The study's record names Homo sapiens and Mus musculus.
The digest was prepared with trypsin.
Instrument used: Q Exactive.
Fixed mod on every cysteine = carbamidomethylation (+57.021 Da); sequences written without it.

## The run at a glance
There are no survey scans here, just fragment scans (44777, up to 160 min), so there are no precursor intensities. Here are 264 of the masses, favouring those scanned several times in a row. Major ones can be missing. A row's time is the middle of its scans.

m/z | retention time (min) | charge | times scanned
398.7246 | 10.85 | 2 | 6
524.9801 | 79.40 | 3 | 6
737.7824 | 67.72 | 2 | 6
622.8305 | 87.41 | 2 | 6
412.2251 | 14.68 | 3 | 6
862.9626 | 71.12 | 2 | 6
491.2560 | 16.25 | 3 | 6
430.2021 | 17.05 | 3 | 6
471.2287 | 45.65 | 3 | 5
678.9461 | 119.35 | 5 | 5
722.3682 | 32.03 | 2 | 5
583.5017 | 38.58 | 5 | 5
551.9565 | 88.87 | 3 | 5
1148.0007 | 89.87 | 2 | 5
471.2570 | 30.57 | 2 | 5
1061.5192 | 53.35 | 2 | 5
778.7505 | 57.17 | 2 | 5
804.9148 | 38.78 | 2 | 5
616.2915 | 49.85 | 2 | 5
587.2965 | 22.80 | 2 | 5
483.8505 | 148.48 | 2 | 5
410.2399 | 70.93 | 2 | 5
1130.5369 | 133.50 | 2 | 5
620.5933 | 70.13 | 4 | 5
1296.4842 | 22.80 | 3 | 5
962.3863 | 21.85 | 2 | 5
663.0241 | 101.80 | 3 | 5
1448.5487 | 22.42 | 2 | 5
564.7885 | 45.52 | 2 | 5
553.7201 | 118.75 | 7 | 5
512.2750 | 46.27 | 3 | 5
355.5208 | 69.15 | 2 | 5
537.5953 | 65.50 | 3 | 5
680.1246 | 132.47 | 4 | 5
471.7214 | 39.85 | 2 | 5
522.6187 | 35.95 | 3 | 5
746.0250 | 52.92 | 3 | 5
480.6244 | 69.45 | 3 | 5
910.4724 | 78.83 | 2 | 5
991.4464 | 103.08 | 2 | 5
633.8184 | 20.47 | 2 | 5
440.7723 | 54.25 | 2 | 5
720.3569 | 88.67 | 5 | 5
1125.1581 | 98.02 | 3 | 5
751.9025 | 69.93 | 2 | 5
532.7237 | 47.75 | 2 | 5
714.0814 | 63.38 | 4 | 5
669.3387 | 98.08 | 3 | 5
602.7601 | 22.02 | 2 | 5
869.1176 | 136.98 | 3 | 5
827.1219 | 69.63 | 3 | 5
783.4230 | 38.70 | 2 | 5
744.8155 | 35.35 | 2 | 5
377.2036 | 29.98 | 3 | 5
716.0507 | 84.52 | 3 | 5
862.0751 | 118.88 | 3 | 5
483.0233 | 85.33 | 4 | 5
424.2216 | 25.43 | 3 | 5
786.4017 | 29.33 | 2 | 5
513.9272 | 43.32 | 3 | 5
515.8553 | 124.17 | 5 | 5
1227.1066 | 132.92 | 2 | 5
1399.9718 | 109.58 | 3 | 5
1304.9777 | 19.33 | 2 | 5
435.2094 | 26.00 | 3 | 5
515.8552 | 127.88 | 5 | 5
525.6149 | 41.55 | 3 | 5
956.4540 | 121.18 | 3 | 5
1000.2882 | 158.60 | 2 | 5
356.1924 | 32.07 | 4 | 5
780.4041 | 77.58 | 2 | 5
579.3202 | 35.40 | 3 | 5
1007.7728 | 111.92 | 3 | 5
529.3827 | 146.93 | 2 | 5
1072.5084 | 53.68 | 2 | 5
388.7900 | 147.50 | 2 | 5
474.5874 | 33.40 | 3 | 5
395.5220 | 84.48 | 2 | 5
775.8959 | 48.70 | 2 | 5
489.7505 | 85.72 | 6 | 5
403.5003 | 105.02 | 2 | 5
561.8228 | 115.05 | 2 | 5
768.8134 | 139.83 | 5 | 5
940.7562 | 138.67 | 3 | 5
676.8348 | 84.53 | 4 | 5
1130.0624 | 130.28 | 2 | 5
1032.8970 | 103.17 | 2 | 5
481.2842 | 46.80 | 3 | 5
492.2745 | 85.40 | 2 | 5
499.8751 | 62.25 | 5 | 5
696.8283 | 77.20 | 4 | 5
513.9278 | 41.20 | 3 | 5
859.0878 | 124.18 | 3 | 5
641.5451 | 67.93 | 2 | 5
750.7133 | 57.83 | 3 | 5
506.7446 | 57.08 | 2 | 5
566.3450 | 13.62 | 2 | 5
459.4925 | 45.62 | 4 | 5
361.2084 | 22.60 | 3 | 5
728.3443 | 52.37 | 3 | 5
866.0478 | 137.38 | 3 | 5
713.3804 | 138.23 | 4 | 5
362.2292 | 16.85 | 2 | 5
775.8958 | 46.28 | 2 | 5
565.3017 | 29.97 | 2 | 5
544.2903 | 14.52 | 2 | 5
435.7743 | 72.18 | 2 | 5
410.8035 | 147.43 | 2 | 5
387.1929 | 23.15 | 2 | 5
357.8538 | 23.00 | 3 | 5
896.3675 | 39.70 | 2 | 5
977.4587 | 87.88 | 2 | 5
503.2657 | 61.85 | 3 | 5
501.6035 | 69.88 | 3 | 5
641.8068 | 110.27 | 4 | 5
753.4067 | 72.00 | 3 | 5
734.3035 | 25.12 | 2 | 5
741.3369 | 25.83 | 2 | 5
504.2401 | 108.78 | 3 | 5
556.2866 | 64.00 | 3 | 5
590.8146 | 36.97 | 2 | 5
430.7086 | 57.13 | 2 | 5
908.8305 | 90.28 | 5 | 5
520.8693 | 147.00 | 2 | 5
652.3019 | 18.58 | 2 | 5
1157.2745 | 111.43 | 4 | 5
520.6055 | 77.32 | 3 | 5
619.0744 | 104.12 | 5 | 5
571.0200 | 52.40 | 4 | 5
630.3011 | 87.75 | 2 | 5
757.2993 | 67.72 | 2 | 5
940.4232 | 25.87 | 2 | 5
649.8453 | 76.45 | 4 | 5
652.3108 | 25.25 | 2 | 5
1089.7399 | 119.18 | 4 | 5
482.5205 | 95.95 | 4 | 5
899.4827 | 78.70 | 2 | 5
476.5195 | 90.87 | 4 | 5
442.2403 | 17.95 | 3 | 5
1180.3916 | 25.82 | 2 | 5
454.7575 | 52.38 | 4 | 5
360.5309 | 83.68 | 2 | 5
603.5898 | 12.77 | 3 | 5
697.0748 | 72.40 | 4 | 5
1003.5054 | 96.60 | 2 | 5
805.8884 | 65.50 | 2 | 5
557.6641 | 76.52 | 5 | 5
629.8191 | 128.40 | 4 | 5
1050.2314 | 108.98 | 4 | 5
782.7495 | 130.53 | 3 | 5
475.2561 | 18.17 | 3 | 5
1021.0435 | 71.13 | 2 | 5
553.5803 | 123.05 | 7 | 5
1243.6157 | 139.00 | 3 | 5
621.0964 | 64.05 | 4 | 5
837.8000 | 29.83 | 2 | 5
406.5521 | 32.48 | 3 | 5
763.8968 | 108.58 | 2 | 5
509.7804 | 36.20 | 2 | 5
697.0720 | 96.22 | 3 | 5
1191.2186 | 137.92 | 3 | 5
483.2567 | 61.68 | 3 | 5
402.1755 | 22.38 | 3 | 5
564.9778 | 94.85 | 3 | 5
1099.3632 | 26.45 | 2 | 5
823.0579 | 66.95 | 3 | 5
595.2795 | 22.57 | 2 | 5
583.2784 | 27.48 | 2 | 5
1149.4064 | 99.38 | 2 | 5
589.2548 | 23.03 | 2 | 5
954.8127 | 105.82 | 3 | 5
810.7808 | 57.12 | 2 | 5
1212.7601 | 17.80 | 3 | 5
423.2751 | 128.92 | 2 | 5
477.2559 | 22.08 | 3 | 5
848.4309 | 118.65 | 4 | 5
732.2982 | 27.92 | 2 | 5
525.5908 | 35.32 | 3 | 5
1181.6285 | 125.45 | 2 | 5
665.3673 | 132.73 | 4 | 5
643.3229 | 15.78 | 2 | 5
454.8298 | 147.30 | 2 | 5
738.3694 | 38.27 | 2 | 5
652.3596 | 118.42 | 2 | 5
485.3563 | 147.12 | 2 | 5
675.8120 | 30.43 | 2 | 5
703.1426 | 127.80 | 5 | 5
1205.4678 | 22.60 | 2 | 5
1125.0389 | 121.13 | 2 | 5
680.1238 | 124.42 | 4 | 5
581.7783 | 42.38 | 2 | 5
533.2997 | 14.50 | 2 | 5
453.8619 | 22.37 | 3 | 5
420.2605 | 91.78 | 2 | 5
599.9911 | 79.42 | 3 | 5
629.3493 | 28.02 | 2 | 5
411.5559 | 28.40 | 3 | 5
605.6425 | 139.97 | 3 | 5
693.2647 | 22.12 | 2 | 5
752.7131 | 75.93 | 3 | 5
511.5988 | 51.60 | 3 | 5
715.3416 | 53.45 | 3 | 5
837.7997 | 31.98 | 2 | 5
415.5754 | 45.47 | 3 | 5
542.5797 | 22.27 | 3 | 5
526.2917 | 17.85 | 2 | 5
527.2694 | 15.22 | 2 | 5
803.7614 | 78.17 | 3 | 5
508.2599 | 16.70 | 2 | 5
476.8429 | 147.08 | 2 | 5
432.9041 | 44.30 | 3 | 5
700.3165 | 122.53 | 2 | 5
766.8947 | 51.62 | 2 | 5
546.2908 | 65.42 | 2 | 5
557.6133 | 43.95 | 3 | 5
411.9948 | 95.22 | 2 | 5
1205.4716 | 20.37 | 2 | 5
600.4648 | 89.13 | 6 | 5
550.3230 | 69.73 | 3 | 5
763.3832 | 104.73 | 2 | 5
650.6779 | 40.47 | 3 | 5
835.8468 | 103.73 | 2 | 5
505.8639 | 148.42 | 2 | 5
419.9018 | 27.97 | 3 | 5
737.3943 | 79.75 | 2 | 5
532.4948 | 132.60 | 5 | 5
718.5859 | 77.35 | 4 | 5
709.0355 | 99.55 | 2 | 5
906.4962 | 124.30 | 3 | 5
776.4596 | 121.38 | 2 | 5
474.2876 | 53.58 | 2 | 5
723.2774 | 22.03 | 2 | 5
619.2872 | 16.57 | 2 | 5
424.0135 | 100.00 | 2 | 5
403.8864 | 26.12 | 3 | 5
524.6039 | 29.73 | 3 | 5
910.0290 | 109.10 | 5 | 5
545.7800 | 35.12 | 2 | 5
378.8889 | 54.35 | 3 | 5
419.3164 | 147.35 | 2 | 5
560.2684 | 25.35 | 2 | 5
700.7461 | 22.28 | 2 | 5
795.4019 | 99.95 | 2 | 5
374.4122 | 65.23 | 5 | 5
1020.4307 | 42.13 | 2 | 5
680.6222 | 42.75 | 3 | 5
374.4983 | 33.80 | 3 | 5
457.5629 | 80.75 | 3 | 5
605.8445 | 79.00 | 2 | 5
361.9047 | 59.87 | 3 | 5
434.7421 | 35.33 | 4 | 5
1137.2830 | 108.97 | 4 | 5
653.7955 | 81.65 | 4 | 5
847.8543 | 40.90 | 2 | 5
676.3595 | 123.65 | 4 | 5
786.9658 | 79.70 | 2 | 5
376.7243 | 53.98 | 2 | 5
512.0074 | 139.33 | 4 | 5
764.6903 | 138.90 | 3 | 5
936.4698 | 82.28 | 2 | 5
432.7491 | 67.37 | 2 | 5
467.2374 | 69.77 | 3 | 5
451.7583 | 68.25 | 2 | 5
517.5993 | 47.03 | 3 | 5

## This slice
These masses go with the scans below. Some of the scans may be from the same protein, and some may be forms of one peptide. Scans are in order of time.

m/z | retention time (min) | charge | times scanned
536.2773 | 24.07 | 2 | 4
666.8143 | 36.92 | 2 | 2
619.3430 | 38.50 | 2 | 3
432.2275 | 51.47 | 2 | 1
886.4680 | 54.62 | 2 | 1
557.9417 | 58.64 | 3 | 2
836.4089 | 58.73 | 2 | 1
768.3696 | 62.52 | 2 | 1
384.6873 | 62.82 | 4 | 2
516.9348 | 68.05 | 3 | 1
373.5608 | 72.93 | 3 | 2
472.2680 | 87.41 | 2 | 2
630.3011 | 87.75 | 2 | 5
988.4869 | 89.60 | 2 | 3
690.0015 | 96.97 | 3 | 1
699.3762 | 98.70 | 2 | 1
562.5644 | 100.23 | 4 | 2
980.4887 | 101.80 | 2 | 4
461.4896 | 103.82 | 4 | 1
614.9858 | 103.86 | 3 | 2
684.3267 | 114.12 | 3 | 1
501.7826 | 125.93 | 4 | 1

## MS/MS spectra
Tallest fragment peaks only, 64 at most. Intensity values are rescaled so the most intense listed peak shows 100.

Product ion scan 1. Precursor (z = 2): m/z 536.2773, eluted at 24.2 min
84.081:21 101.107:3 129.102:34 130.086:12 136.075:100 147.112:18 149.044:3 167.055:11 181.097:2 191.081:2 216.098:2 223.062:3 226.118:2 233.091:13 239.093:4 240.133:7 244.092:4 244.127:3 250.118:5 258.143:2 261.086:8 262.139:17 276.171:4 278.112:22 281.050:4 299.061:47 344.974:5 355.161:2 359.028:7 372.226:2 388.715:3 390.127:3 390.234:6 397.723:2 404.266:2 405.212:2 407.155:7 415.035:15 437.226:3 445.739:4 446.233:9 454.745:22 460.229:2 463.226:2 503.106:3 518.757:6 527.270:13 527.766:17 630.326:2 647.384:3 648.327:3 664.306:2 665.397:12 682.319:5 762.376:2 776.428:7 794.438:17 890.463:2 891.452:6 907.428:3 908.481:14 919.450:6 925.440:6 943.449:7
Explained peaks: 136.075 = Imm-Y, 129.102 = y1-H2O, 278.112 = b2, 454.745 = y7 2+, 84.081 = Imm-K-NH3, 147.112 = y1, 527.766 = prec-NH3 2+, 262.139 = y2, 794.438 = y6, 908.481 = y7, 527.270 = prec-H2O 2+, 665.397 = y5, 130.086 = y1-NH3, 446.233 = y7-NH3 2+, 261.086 = b2-NH3, 240.133 = int. EK-H2O, 407.155 = b3, 776.428 = y6-H2O, 390.234 = y3, 925.440 = b7, 891.452 = y7-NH3, 682.319 = b5, 250.118 = a2, 445.739 = y7-H2O 2+, 276.171 = int. KF, 244.092 = int. NE, 390.127 = b3-NH3, 388.715 = y6-H2O 2+, 907.428 = b7-H2O, 101.107 = Imm-K, 244.127 = y2-H2O, 647.384 = y5-H2O, 372.226 = y3-H2O, 258.143 = int. EK, 397.723 = y6 2+, 405.212 = int. EKF, 890.463 = y7-H2O, 664.306 = b5-H2O, 463.226 = b7 2+, 404.266 = int. KFK, 216.098 = int. NE-CO
Ranked matches: {"YNEKFKDK": 0.99}
Source protein: IgM heavy chain variable region (K7TRR2, Mus musculus)

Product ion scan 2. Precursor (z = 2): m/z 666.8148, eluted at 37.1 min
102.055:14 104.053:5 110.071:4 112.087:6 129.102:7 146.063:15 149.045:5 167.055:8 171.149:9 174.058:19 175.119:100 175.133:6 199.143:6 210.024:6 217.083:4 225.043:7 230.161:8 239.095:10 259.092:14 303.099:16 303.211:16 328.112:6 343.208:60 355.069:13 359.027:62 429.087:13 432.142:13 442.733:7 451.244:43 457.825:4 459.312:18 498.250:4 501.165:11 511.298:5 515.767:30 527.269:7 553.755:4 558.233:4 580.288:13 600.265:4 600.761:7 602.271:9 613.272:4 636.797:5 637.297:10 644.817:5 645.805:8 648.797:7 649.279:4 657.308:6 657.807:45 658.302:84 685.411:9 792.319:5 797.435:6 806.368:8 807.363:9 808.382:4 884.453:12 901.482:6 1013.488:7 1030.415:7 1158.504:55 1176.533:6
Explained peaks: 175.119 = y1, 658.302 = prec-NH3 2+, 343.208 = y5 2+, 1158.504 = b9, 657.807 = prec-H2O 2+, 451.244 = y7 2+, 515.767 = y8 2+, 174.058 = b1, 459.312 = y3, 303.099 = b2, 303.211 = y2, 146.063 = a1, 102.055 = Imm-E, 259.092 = int. EE, 432.142 = b3, 580.288 = y9 2+, 884.453 = y7-NH3, 501.165 = b4-H2O, 685.411 = y5, 442.733 = y7-NH3 2+, 1030.415 = b8, 1013.488 = y8-NH3, 901.482 = y7, 112.087 = Imm-R-NH3, 104.053 = Imm-M, 511.298 = int. PERK, 217.083 = int. ES
Ranked matches: {"(ac)-MEESEPERKR": 0.99}
Source protein: Probable ATP-dependent RNA helicase DDX41 (DDX41, Q9UJV9, Homo sapiens)

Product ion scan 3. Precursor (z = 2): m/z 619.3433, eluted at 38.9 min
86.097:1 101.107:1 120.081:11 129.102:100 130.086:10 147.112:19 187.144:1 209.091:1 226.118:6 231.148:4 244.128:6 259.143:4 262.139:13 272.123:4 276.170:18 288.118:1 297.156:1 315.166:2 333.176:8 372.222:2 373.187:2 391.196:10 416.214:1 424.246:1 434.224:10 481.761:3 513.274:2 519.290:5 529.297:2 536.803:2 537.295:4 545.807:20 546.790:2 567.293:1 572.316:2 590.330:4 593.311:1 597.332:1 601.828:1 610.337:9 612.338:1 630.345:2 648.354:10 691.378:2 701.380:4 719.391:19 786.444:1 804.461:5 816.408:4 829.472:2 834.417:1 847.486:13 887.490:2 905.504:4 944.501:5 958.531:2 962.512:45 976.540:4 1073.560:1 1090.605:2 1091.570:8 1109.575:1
Explained peaks: 129.102 = y1-H2O, 962.512 = y9, 545.807 = y10 2+, 147.112 = y1, 719.391 = y7, 276.170 = b2, 262.139 = y2, 847.486 = y8, 120.081 = Imm-F, 391.196 = b3, 648.354 = y6, 130.086 = y1-NH3, 434.224 = y4, 610.337 = prec-H2O 2+, 333.176 = y3, 1091.570 = b10, 244.128 = y2-H2O, 944.501 = y9-H2O, 804.461 = b7, 519.290 = b4, 701.380 = y7-H2O, 976.540 = b9, 259.143 = b2-NH3, 590.330 = b5, 905.504 = b8, 481.761 = y9 2+, 572.316 = b5-H2O, 691.378 = b6, 536.803 = y10-H2O 2+, 829.472 = y8-H2O, 372.222 = int. KDK, 529.297 = y5-H2O, 373.187 = b3-H2O, 887.490 = b8-H2O, 630.345 = y6-H2O, 1090.605 = y10, 958.531 = b9-H2O, 315.166 = y3-H2O, 786.444 = b7-H2O, 101.107 = Imm-K, 416.214 = y4-H2O, 86.097 = Imm-L/I, 1073.560 = b10-H2O, 424.246 = y8 2+, 288.118 = int. TAD
Ranked matches: {"FKDKATLTADK": 0.99}
Source protein: IgM heavy chain variable region (K7TRR2, Mus musculus)

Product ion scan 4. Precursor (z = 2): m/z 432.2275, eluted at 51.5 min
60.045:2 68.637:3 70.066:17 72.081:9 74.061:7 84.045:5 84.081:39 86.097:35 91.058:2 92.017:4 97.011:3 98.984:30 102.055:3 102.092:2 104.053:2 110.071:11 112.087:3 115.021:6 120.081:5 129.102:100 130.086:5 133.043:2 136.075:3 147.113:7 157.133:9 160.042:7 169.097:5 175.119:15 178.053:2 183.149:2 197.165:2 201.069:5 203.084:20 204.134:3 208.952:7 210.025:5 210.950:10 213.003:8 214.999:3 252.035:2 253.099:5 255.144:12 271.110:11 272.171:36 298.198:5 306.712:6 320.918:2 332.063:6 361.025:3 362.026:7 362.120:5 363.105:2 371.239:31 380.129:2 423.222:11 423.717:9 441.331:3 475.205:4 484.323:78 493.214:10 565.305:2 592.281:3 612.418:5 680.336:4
Explained peaks: 484.323 = y4, 272.171 = y2, 86.097 = Imm-L/I, 371.239 = y3, 70.066 = Imm-P, 175.119 = y1, 255.144 = y2-NH3, 423.222 = prec-H2O 2+, 493.214 = b4, 72.081 = Imm-V, 423.717 = prec-NH3 2+, 74.061 = Imm-T, 362.120 = b3-H2O, 475.205 = b4-H2O, 592.281 = b5, 112.087 = Imm-R-NH3, 104.053 = Imm-M, 380.129 = b3
Ranked matches: {"M(ox)MTLVPR": 0.80, "MM(ox)TLVPR": 0.15}
The site of the modification is ambiguous.
Source protein: Testis-specific basic protein Y 2 (BPY2, O14599, Homo sapiens)

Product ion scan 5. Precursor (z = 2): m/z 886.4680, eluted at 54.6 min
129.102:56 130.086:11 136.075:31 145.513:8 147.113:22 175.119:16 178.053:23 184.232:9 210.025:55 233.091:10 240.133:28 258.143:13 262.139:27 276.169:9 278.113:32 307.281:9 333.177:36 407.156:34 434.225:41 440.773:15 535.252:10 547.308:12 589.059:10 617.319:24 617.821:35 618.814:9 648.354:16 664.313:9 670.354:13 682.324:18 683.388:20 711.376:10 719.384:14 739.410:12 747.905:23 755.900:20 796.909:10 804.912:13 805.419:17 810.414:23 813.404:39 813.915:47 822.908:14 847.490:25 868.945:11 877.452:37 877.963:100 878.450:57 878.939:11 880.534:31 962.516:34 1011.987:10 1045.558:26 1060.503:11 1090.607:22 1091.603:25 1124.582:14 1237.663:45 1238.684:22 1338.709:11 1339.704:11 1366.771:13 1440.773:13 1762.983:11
Relative to scan 3, this peptide measures about 534.25 Da heavier. The peaks in common include that scan's y2, y3, y4, y6, y7, y8, y9 and y10. Shifted by that mass: that scan's b2 to 810.414 (b6 here), b5 to 1124.582 (b9 here), b7 to 1338.709 (b11 here).
Explained peaks: 877.963 = prec-NH3 2+, 129.102 = y1-H2O, 1237.663 = y11, 434.225 = y4, 813.404 = b14 2+, 877.452 = prec-H2O 2+, 333.177 = y3, 962.516 = y9, 407.156 = b3, 278.113 = b2, 136.075 = Imm-Y, 240.133 = int. EK-H2O, 262.139 = y2, 847.490 = y8, 1091.603 = y10 13C, 747.905 = y13 2+, 810.414 = b6, 1090.607 = y10, 147.113 = y1, 755.900 = b13 2+, 683.388 = y12 2+, 682.324 = b5, 648.354 = y6, 719.384 = y7, 1124.582 = b9, 258.143 = int. EK, 547.308 = y5, 1339.704 = b11 13C, 130.086 = y1-NH3, 1338.709 = b11, 535.252 = b4, 711.376 = b12-H2O 2+, 664.313 = b5-H2O, 276.169 = int. KF
Ranked matches: {"YNEKFKDKATLTADK": 0.99}
Source protein: IgM heavy chain variable region (K7TRR2, Mus musculus)

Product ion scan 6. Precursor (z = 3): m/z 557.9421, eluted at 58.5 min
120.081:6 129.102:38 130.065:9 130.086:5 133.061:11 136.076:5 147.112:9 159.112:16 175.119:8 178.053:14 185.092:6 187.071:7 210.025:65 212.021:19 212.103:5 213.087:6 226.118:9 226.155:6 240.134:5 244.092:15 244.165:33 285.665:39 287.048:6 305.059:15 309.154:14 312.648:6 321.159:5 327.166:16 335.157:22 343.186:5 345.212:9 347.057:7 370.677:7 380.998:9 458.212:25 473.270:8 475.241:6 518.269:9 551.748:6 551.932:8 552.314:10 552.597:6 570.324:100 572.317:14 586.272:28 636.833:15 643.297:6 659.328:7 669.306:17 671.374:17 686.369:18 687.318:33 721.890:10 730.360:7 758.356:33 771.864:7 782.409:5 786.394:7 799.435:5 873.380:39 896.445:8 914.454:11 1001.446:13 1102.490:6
Explained peaks: 570.324 = y6, 285.665 = y6 2+, 873.380 = b7, 129.102 = y1-H2O, 244.165 = y2, 758.356 = b6, 687.318 = b5, 586.272 = b4, 458.212 = b3, 335.157 = b5-H2O 2+, 669.306 = b5-H2O, 671.374 = y7, 327.166 = int. QTP, 244.092 = int. DQ, 309.154 = int. QTP-H2O, 1001.446 = b8, 914.454 = y9, 552.314 = y6-H2O, 147.112 = y1, 345.212 = y3, 226.118 = int. PGA, 551.932 = prec-H2O 3+, 473.270 = y5, 896.445 = y9-H2O, 187.071 = int. AD, 730.360 = a6, 370.677 = b6-H2O 2+, 659.328 = a5, 1102.490 = b9, 551.748 = b9 2+, 226.155 = y2-H2O, 343.186 = b2, 782.409 = y8-NH3, 799.435 = y8, 130.086 = y1-NH3
Ranked matches: {"RWDQTADQTPGATPK": 0.99}
Source protein: Splicing factor 3B subunit 1 (SF3B1, O75533, Homo sapiens)

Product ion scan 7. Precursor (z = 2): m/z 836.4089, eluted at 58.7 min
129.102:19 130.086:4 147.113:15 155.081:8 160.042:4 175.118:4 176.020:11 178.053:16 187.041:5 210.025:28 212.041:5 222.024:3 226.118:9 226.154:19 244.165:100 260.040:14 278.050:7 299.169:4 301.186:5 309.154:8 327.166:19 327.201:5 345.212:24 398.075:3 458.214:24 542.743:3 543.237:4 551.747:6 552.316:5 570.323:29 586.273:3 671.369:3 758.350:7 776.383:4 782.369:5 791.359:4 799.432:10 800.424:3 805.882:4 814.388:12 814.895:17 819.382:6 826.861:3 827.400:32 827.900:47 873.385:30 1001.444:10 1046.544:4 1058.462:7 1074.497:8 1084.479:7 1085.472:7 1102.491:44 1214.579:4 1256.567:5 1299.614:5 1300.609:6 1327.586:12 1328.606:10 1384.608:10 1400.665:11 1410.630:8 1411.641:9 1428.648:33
The same neutral mass as scan 6, in a different charge state and at about the same time. The peaks in common include scan 6's b9, b9 2+, y1, y2, y3, y6, y7 and y8.
Explained peaks: 244.165 = y2, 827.900 = prec-NH3 2+, 1102.491 = b9, 1428.648 = b13, 827.400 = prec-H2O 2+, 873.385 = b7, 570.323 = y6, 345.212 = y3, 458.214 = b3, 129.102 = y1-H2O, 226.154 = y2-H2O, 327.166 = int. QTP, 147.113 = y1, 1327.586 = b12, 1001.444 = b8, 799.432 = y8, 226.118 = int. PGA, 1411.641 = b13-H2O 13C, 1074.497 = a9, 155.081 = int. PG, 1410.630 = b13-H2O, 309.154 = int. QTP-H2O, 1085.472 = b9-NH3, 1084.479 = b9-H2O, 758.350 = b6, 1300.609 = a12 13C, 551.747 = b9 2+, 552.316 = y6-H2O, 1299.614 = a12, 1256.567 = b11, 327.201 = y3-H2O, 543.237 = b9-NH3 2+, 130.086 = y1-NH3, 542.743 = b9-H2O 2+, 671.369 = y7, 586.273 = b4
Ranked matches: {"RWDQTADQTPGATPK": 0.99}
Source protein: Splicing factor 3B subunit 1 (SF3B1, O75533, Homo sapiens)

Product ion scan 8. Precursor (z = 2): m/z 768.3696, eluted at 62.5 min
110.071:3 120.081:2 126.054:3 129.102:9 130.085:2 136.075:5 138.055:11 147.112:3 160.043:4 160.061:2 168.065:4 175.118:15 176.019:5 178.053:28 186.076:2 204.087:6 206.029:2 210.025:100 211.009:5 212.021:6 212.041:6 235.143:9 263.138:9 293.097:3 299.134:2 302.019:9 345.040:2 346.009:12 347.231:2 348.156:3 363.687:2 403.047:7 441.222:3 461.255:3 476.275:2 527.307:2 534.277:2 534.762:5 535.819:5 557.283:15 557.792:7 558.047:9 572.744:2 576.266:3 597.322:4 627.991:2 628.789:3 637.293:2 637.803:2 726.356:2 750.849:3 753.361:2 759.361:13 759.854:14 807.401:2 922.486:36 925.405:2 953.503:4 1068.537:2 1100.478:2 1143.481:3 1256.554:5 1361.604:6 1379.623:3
Explained peaks: 175.118 = y1, 759.854 = prec-NH3 2+, 759.361 = prec-H2O 2+, 235.143 = a2, 263.138 = b2, 1361.604 = b11, 136.075 = Imm-Y, 1256.554 = y10-NH3, 597.322 = y4, 1143.481 = y9-NH3, 441.222 = y3, 110.071 = Imm-H, 628.789 = y10-NH3 2+, 637.293 = y10 2+, 925.405 = y7-NH3, 726.356 = y5
Ranked matches: {"YVLSMSEERHER": 0.90}
Source protein: Probable ATP-dependent RNA helicase DDX41 (DDX41, Q9UJV9, Homo sapiens)

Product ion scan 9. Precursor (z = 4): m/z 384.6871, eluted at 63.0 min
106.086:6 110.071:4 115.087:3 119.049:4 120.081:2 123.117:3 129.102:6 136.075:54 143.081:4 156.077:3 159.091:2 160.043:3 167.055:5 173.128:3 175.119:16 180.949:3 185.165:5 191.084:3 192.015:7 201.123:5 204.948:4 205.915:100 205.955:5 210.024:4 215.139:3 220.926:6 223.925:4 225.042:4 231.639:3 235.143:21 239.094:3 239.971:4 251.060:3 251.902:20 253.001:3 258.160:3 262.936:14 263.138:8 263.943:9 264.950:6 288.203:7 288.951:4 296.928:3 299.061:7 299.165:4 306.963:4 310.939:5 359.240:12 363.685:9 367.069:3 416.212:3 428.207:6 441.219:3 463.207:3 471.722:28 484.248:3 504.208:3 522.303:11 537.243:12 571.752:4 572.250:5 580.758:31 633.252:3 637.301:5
Same neutral mass as scan 8, at another charge. The peaks in common include scan 8's b2, y1, y3 and y10 2+.
Explained peaks: 136.075 = Imm-Y, 580.758 = y9 2+, 471.722 = y7 2+, 235.143 = a2, 175.119 = y1, 537.243 = y8 2+, 363.685 = y5 2+, 263.138 = b2, 428.207 = y6 2+, 637.301 = y10 2+, 572.250 = y9-NH3 2+, 110.071 = Imm-H, 571.752 = y9-H2O 2+, 299.165 = y4 2+, 441.219 = y3, 463.207 = y7-NH3 2+
Ranked matches: {"YVLSMSEERHER": 0.99}
Source protein: Probable ATP-dependent RNA helicase DDX41 (DDX41, Q9UJV9, Homo sapiens)
Another precursor seems to contribute: KEDMEYALR, 3+, precursor 385.52. Ions: 288.203 = y2, 359.240 = y3, 504.208 = b4, 522.303 = y4, 633.252 = b5

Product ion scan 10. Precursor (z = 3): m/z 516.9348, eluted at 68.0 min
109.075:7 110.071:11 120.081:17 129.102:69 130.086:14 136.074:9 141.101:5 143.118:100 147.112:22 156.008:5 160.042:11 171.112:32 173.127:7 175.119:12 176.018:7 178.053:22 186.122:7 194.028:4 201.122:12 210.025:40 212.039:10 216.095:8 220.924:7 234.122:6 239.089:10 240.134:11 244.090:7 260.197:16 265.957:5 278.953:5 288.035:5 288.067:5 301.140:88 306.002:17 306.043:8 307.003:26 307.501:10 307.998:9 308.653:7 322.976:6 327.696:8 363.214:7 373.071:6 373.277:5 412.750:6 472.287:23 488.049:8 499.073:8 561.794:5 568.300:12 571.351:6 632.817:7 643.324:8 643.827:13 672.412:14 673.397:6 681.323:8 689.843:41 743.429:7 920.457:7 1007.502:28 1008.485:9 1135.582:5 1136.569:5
Explained peaks: 143.118 = a2, 129.102 = y1-H2O, 689.843 = y11 2+, 171.112 = b2, 1007.502 = y8, 147.112 = y1, 260.197 = y2, 130.086 = y1-NH3, 568.300 = y9 2+, 681.323 = y11-NH3 2+, 632.817 = y10 2+, 920.457 = y7, 373.277 = y3, 1135.582 = y9
Ranked matches: {"AVNEKSCNCLLLK": 0.99}
Source protein: Alpha-enolase (ENO1, P06733, Homo sapiens)

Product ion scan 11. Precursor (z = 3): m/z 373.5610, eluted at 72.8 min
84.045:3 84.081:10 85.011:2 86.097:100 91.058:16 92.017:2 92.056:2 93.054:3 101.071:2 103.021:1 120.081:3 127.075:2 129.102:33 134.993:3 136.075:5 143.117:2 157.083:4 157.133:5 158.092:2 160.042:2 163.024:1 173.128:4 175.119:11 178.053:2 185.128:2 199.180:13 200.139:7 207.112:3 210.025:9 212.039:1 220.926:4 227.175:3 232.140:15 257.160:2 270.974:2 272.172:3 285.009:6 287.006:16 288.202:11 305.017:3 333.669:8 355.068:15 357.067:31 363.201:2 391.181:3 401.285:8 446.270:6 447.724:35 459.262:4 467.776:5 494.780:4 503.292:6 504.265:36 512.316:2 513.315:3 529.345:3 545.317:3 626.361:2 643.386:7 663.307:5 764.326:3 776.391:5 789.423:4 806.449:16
Explained peaks: 86.097 = Imm-L/I, 806.449 = y6, 175.119 = y1, 288.202 = y2, 84.081 = Imm-K-NH3, 401.285 = y3, 643.386 = y5, 503.292 = y8 2+, 467.776 = y7 2+, 136.075 = Imm-Y, 157.133 = a2, 789.423 = y6-NH3, 459.262 = b4-NH3, 494.780 = y8-NH3 2+, 84.045 = Imm-Q-NH3, 529.345 = y4, 626.361 = y5-NH3, 185.128 = b2, 101.071 = Imm-Q, 363.201 = int. AKY, 158.092 = y1-NH3, 512.316 = y4-NH3
Ranked matches: {"LAKYNQLLR": 0.50, "LAKYNQILR": 0.50}
Leucine and isoleucine cannot be told apart here.
Source protein: Alpha-enolase (ENO1, P06733, Homo sapiens)

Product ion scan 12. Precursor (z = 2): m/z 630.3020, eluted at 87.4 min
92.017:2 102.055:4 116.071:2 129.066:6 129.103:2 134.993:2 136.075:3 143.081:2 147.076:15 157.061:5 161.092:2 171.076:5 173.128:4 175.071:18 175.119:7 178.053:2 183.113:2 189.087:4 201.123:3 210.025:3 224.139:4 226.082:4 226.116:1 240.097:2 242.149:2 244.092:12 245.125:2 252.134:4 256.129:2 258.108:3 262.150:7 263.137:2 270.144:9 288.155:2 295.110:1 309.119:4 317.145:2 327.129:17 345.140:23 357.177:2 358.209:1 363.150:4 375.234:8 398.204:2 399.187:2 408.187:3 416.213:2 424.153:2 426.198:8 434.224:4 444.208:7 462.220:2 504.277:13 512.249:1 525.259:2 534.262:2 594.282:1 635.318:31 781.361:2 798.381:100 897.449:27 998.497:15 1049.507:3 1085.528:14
Explained peaks: 798.381 = y6, 635.318 = y5, 897.449 = y7, 345.140 = b4-H2O, 175.071 = b2, 998.497 = y8, 147.076 = a2, 1085.528 = y9, 504.277 = y4, 244.092 = b3-H2O, 270.144 = int. STV-H2O, 375.234 = y3, 444.208 = b5-H2O, 175.119 = y1, 262.150 = y2, 157.061 = b2-H2O, 171.076 = int. ST-H2O, 189.087 = int. ST, 173.128 = int. TV-CO, 102.055 = Imm-E, 363.150 = b4, 434.224 = a5, 136.075 = Imm-Y, 201.123 = int. TV, 161.092 = int. ST-CO, 183.113 = int. TV-H2O, 424.153 = int. YME, 288.155 = int. STV, 781.361 = y6-NH3, 462.220 = b5, 534.262 = y9-H2O 2+, 263.137 = int. VY, 245.125 = y2-NH3, 295.110 = int. YM, 358.209 = y3-NH3
Ranked matches: {"SSSTVYMELSR": 0.99}
Source protein: IgM heavy chain variable region (K7TRR2, Mus musculus)

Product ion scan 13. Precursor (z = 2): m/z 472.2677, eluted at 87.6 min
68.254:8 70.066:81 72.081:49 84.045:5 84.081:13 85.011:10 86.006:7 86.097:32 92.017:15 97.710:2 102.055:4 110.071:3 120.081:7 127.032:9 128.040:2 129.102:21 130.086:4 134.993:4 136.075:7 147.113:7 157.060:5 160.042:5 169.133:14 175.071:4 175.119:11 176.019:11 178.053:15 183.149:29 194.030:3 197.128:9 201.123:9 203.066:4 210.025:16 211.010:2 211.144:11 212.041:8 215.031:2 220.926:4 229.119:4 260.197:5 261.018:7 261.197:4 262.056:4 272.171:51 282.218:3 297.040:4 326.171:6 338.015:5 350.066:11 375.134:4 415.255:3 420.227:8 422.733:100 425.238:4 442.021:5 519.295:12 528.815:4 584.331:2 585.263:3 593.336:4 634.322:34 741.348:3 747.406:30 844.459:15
Explained peaks: 422.733 = y7 2+, 70.066 = Imm-P, 72.081 = Imm-V, 634.322 = y5, 86.097 = Imm-L/I, 747.406 = y6, 183.149 = int. PL-CO, 129.102 = y1-H2O, 844.459 = y7, 169.133 = a2, 84.081 = Imm-K-NH3, 519.295 = y4, 211.144 = int. PL, 197.128 = b2, 201.123 = int. LD-CO, 420.227 = y3, 147.113 = y1, 326.171 = int. PLD, 260.197 = y2, 130.086 = y1-NH3, 375.134 = int. DVC, 425.238 = b4, 229.119 = int. LD, 282.218 = a3
Ranked matches: {"VPLDVCLK": 0.99}
Source protein: Transcription initiation factor TFIID subunit 6 (TAF6, P49848, Homo sapiens)

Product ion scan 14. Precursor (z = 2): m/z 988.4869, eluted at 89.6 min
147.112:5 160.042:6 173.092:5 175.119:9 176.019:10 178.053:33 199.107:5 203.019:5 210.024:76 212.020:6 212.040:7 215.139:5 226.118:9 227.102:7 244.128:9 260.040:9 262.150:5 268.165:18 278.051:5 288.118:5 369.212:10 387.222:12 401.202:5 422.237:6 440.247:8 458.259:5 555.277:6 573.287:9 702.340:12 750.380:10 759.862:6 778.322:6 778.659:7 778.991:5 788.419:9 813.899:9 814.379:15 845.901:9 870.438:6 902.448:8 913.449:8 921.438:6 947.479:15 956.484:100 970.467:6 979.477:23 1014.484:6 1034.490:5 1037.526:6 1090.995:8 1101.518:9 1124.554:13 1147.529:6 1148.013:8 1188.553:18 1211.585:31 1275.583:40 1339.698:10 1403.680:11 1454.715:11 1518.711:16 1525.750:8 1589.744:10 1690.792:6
Explained peaks: 956.484 = prec-CH4SO 2+, 1275.583 = y11, 1211.585 = y11-CH4SO, 979.477 = prec-H2O 2+, 1188.553 = y10, 268.165 = b3-H2O, 1518.711 = y13, 814.379 = y6, 1124.554 = y10-CH4SO, 387.222 = b4, 702.340 = y12 2+, 1403.680 = y12, 1454.715 = y13-CH4SO, 369.212 = b4-H2O, 1589.744 = y14, 750.380 = y6-CH4SO, 788.419 = b8, 175.119 = y1, 813.899 = y15-CH4SO 2+, 845.901 = y15 2+, 573.287 = b6, 1101.518 = y9, 440.247 = b5-H2O, 902.448 = y16 2+, 913.449 = y7, 1525.750 = y14-CH4SO, 1037.526 = y9-CH4SO, 1690.792 = y15, 759.862 = y13 2+, 870.438 = y16-CH4SO 2+, 555.277 = b6-H2O, 1014.484 = y8, 173.092 = b2, 401.202 = int. LTAD, 262.150 = y2, 458.259 = b5, 288.118 = int. TAD
Ranked matches: {"ATLTADKSSSTVYM(ox)ELSR": 0.99}
Source protein: IgM heavy chain variable region (K7TRR2, Mus musculus)

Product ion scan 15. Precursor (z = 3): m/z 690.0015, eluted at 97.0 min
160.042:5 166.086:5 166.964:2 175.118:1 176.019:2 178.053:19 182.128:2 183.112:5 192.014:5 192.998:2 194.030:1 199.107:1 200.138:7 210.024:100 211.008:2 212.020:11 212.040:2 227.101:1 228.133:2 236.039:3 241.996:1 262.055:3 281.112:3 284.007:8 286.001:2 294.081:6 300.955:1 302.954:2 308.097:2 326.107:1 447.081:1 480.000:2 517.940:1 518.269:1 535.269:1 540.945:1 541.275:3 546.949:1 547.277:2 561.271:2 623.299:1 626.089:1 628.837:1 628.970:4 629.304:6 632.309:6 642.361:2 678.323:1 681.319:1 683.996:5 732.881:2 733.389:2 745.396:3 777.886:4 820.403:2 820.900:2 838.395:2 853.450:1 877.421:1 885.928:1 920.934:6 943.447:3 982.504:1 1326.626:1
Explained peaks: 200.138 = a2, 920.934 = y16 2+, 683.996 = prec-H2O 3+, 166.086 = y1, 281.112 = y2, 943.447 = b17-NH3 2+, 733.389 = b13-H2O 2+ 13C, 228.133 = b2, 820.900 = y14 2+ 13C, 732.881 = b13-H2O 2+, 820.403 = y14 2+, 877.421 = y15 2+, 628.837 = b11-H2O 2+, 885.928 = b16-NH3 2+
Ranked matches: {"QVSNIGRKDYLAHSSMDF": 0.90}
Source protein: Probable ATP-dependent RNA helicase DDX41 (DDX41, Q9UJV9, Homo sapiens)

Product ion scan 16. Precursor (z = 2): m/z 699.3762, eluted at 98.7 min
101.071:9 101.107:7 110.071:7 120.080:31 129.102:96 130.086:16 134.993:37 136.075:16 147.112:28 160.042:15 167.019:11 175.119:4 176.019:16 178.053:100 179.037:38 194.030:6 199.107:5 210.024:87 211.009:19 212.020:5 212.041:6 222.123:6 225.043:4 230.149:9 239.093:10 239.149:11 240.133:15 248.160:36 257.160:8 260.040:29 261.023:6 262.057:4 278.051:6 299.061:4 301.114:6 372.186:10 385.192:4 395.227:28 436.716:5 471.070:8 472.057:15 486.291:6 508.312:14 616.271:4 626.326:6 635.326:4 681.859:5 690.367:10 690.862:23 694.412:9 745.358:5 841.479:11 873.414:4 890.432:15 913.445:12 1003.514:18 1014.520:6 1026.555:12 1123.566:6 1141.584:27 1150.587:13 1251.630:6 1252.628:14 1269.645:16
Explained peaks: 129.102 = y1-H2O, 248.160 = y2, 120.080 = Imm-F, 147.112 = y1, 395.227 = y3, 690.862 = prec-NH3 2+, 1003.514 = b8, 130.086 = y1-NH3, 890.432 = b7, 508.312 = y4, 1150.587 = b9, 230.149 = y2-H2O, 101.107 = Imm-K, 1251.630 = b10, 626.326 = b10 2+, 436.716 = b7-H2O 2+, 873.414 = b7-NH3
Ranked matches: {"EFKEREAIFTK": 0.98}
Source protein: GTPase IMAP family member 4 (Gimap4, Q99JY3, Mus musculus)

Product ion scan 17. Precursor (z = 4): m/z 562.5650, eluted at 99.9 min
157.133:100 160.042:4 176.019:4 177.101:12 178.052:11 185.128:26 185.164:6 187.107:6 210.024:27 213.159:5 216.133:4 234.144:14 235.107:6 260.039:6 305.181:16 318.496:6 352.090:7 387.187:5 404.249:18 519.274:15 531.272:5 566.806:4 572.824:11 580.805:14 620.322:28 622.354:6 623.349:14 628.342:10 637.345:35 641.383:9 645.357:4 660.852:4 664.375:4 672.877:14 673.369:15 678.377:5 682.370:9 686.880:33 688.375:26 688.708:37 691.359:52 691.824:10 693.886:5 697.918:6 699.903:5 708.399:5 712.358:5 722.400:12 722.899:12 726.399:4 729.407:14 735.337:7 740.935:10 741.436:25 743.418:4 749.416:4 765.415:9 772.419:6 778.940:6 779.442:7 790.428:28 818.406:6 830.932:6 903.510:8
Explained peaks: 157.133 = a2, 691.359 = y7, 620.322 = y6, 790.428 = y8, 185.128 = b2, 688.375 = b6, 404.249 = y4, 305.181 = y3, 519.274 = y5, 234.144 = y2, 729.407 = b13 2+, 623.349 = y12 2+, 903.510 = y9, 779.442 = b14 2+ 13C, 778.940 = b14 2+, 772.419 = y8-H2O, 185.164 = int. VL-CO, 387.187 = int. VATD, 213.159 = int. VL, 645.357 = y18 3+, 216.133 = y2-H2O
Ranked matches: {"AIEAFREGKKDVLVATDVASK": 0.99}
Source protein: Probable ATP-dependent RNA helicase DDX41 (DDX41, Q9UJV9, Homo sapiens)

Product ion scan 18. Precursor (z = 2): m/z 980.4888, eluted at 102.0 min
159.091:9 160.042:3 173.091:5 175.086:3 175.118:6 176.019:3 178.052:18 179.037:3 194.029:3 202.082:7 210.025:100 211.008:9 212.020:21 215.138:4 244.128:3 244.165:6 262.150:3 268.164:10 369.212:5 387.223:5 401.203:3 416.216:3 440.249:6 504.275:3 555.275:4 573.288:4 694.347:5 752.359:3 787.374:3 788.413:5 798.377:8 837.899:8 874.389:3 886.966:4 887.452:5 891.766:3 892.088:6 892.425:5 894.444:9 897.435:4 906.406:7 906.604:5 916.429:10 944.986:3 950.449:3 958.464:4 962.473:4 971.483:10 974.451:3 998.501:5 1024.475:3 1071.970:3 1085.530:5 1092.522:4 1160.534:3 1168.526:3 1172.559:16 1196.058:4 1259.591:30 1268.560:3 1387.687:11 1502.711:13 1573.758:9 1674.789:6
Against scan 14, this peptide measures about 16.00 Da lighter. Shared peaks include that scan's b2, b4, b6, b8, y1 and y2. Shifted by that mass: scan 14's y6 to 798.377, y7 to 897.435, y8 to 998.501, y9 to 1085.530, y10 to 1172.559.
Explained peaks: 1259.591 = y11, 1172.559 = y10, 1502.711 = y13, 1387.687 = y12, 971.483 = prec-H2O 2+, 268.164 = b3-H2O, 894.444 = y16 2+, 1573.758 = y14, 798.377 = y6, 837.899 = y15 2+, 1674.789 = y15, 440.249 = b5-H2O, 175.118 = y1, 1085.530 = y9, 998.501 = y8, 387.223 = b4, 369.212 = b4-H2O, 788.413 = b8, 694.347 = y12 2+, 173.091 = b2, 962.473 = b10, 897.435 = y7, 555.275 = b6-H2O, 215.138 = int. TL, 573.288 = b6, 244.128 = int. DK, 401.203 = int. LTAD, 787.374 = y14 2+, 262.150 = y2, 416.216 = int. TADK, 504.275 = y4
Ranked matches: {"ATLTADKSSSTVYMELSR": 0.99}
Source protein: IgM heavy chain variable region (K7TRR2, Mus musculus)

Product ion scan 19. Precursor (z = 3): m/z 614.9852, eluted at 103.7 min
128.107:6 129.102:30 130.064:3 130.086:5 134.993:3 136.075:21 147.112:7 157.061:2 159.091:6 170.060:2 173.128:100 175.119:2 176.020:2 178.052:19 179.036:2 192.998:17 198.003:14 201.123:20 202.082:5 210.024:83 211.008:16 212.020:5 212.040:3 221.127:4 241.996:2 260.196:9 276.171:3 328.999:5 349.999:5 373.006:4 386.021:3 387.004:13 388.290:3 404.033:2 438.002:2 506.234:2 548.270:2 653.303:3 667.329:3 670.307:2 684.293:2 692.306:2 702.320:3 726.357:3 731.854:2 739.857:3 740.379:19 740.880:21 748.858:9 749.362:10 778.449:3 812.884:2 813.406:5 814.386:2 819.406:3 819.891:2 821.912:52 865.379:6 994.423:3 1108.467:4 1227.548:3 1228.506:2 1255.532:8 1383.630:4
Explained peaks: 173.128 = a2, 821.912 = y13 2+, 129.102 = y1-H2O, 136.075 = Imm-Y, 740.880 = y12 2+ 13C, 201.123 = b2, 740.379 = y12 2+, 260.196 = y2, 147.112 = y1, 813.406 = y13-NH3 2+, 130.086 = y1-NH3, 778.449 = y6, 388.290 = y3, 506.234 = int. YGER
Ranked matches: {"SIYGERFPDENFKLK": 0.90}
Source protein: Peptidyl-prolyl cis-trans isomerase B (PPIB, P23284, Homo sapiens)

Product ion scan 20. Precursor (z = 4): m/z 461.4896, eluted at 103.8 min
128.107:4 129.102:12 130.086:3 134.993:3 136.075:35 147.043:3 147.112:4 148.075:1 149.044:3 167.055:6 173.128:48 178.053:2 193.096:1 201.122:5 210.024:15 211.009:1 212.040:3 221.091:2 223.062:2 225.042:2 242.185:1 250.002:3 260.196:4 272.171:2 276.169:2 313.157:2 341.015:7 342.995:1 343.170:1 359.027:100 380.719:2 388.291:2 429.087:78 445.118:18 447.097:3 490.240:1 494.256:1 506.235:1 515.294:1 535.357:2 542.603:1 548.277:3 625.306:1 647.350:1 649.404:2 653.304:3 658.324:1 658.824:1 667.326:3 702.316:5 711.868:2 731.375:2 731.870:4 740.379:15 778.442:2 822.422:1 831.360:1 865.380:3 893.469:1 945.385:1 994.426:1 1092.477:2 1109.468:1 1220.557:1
Same neutral mass as scan 19, at another charge and at about the same time. The peaks in common include scan 19's b2, y1, y2, y3, y6 and y12 2+.
Explained peaks: 173.128 = a2, 136.075 = Imm-Y, 740.379 = y12 2+, 129.102 = y1-H2O, 201.122 = b2, 731.870 = y12-NH3 2+, 147.112 = y1, 260.196 = y2, 548.277 = y13 3+, 130.086 = y1-NH3, 649.404 = y5, 711.868 = y11 2+, 535.357 = y4, 731.375 = y12-H2O 2+, 380.719 = y6-H2O 2+, 388.291 = y3, 778.442 = y6, 506.235 = int. YGER, 647.350 = y10 2+, 490.240 = int. GERF, 343.170 = int. GER, 893.469 = y7, 242.185 = y2-H2O
Ranked matches: {"SIYGERFPDENFKLK": 0.99}
Source protein: Peptidyl-prolyl cis-trans isomerase B (PPIB, P23284, Homo sapiens)

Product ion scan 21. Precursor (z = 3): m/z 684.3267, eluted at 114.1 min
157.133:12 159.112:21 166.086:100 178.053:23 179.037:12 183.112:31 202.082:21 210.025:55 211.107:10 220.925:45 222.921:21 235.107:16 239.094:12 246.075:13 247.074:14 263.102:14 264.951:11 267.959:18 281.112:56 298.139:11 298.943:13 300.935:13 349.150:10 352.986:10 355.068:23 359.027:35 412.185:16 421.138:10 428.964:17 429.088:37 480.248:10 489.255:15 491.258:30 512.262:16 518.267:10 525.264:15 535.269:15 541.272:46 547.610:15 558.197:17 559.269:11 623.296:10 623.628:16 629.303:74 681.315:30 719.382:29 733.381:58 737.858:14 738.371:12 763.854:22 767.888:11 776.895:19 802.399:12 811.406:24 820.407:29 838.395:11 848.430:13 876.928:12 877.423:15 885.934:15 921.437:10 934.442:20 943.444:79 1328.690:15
Compared with scan 15, this peptide measures about 17.02 Da lighter. Recurring here: that scan's y1, y2 and y15 2+. Moved by the same mass: scan 15's b2 to 211.107.
Explained peaks: 166.086 = y1, 943.444 = b17 2+, 733.381 = b13 2+, 281.112 = y2, 183.112 = a2, 491.258 = b9 2+, 820.407 = b15 2+, 811.406 = b15-H2O 2+, 763.854 = y13 2+, 202.082 = int. SN, 934.442 = b17-H2O 2+, 776.895 = b14 2+, 412.185 = b4, 877.423 = y15 2+, 525.264 = b5, 885.934 = b16 2+, 1328.690 = b12, 263.102 = y2-H2O, 247.074 = int. MD, 876.928 = b16-H2O 2+, 767.888 = b14-H2O 2+, 298.139 = b3, 211.107 = b2, 421.138 = int. SSMD
Ranked matches: {"(pyro)-QVSNIGRKDYLAHSSMDF": 0.99}
Source protein: Probable ATP-dependent RNA helicase DDX41 (DDX41, Q9UJV9, Homo sapiens)

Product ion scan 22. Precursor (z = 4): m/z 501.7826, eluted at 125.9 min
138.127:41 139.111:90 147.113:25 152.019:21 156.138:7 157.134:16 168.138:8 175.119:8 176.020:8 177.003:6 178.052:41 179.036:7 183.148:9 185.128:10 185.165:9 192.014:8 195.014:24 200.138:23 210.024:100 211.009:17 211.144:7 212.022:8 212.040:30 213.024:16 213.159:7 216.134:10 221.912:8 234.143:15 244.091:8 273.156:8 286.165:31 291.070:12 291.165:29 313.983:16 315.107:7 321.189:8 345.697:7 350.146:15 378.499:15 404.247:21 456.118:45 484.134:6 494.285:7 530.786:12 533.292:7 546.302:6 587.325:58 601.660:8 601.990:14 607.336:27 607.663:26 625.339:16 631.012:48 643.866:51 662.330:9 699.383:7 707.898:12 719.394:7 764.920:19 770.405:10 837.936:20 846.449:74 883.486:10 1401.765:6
Explained peaks: 846.449 = y14 2+, 587.325 = y10 2+, 643.866 = y11 2+, 631.012 = y16 3+, 291.165 = y3, 607.336 = y15 3+, 147.113 = y1, 404.247 = y4, 837.936 = y14-NH3 2+, 764.920 = y13 2+, 157.134 = a2, 234.143 = y2, 530.786 = y9 2+, 707.898 = y12 2+, 216.134 = y2-H2O, 185.128 = b2, 662.330 = y6, 273.156 = y3-H2O, 699.383 = y12-NH3 2+, 533.292 = y5
Ranked matches: {"LAKYNQLLRIEEELGSK": 0.50, "LAKYNQILRIEEELGSK": 0.50}
Leucine and isoleucine cannot be told apart here.
Source protein: Alpha-enolase (ENO1, P06733, Homo sapiens)

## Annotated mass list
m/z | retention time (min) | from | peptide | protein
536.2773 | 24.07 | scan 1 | YNEKFKDK | IgM heavy chain variable region (K7TRR2)
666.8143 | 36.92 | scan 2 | (ac)-MEESEPERKR | DDX41
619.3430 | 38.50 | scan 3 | FKDKATLTADK | IgM heavy chain variable region (K7TRR2)
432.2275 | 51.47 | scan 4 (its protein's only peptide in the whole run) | M(ox)MTLVPR (site uncertain) | BPY2 (rests on one peptide)
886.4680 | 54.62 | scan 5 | YNEKFKDKATLTADK | IgM heavy chain variable region (K7TRR2)
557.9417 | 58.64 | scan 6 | RWDQTADQTPGATPK | SF3B1
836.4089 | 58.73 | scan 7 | RWDQTADQTPGATPK | SF3B1
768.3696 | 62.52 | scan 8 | YVLSMSEERHER | DDX41
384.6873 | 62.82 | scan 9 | YVLSMSEERHER | DDX41
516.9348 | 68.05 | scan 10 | AVNEKSCNCLLLK | ENO1
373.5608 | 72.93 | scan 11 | LAKYNQLLR (I or L uncertain) | ENO1
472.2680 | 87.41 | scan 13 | VPLDVCLK | TAF6
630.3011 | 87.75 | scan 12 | SSSTVYMELSR | IgM heavy chain variable region (K7TRR2)
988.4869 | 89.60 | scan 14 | ATLTADKSSSTVYM(ox)ELSR | IgM heavy chain variable region (K7TRR2)
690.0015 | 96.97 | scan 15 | QVSNIGRKDYLAHSSMDF | DDX41
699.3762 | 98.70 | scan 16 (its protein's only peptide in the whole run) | EFKEREAIFTK | Gimap4 (rests on one peptide)
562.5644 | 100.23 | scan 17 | AIEAFREGKKDVLVATDVASK | DDX41
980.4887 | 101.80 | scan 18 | ATLTADKSSSTVYMELSR | IgM heavy chain variable region (K7TRR2)
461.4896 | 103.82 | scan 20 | SIYGERFPDENFKLK | PPIB
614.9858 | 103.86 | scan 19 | SIYGERFPDENFKLK | PPIB
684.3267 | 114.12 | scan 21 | (pyro)-QVSNIGRKDYLAHSSMDF | DDX41
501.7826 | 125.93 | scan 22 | LAKYNQLLRIEEELGSK (I or L uncertain) | ENO1

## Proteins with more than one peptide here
- Scans 1, 3, 5, 12, 14 and 18: 5 peptides of IgM heavy chain variable region (K7TRR2, Mus musculus). These scans cover residues 46-71 of its 105 residues.
- Scans 2, 8, 9, 15, 17 and 21: 4 peptides of Probable ATP-dependent RNA helicase DDX41 (DDX41, Q9UJV9, Homo sapiens). These scans cover residues 1-10, 151-162, 474-494 and 605-622 of its 622 residues.
- Scans 10, 11 and 22: 3 peptides of Alpha-enolase (ENO1, P06733, Homo sapiens). These scans cover residues 331-343 and 404-420 of its 434 residues.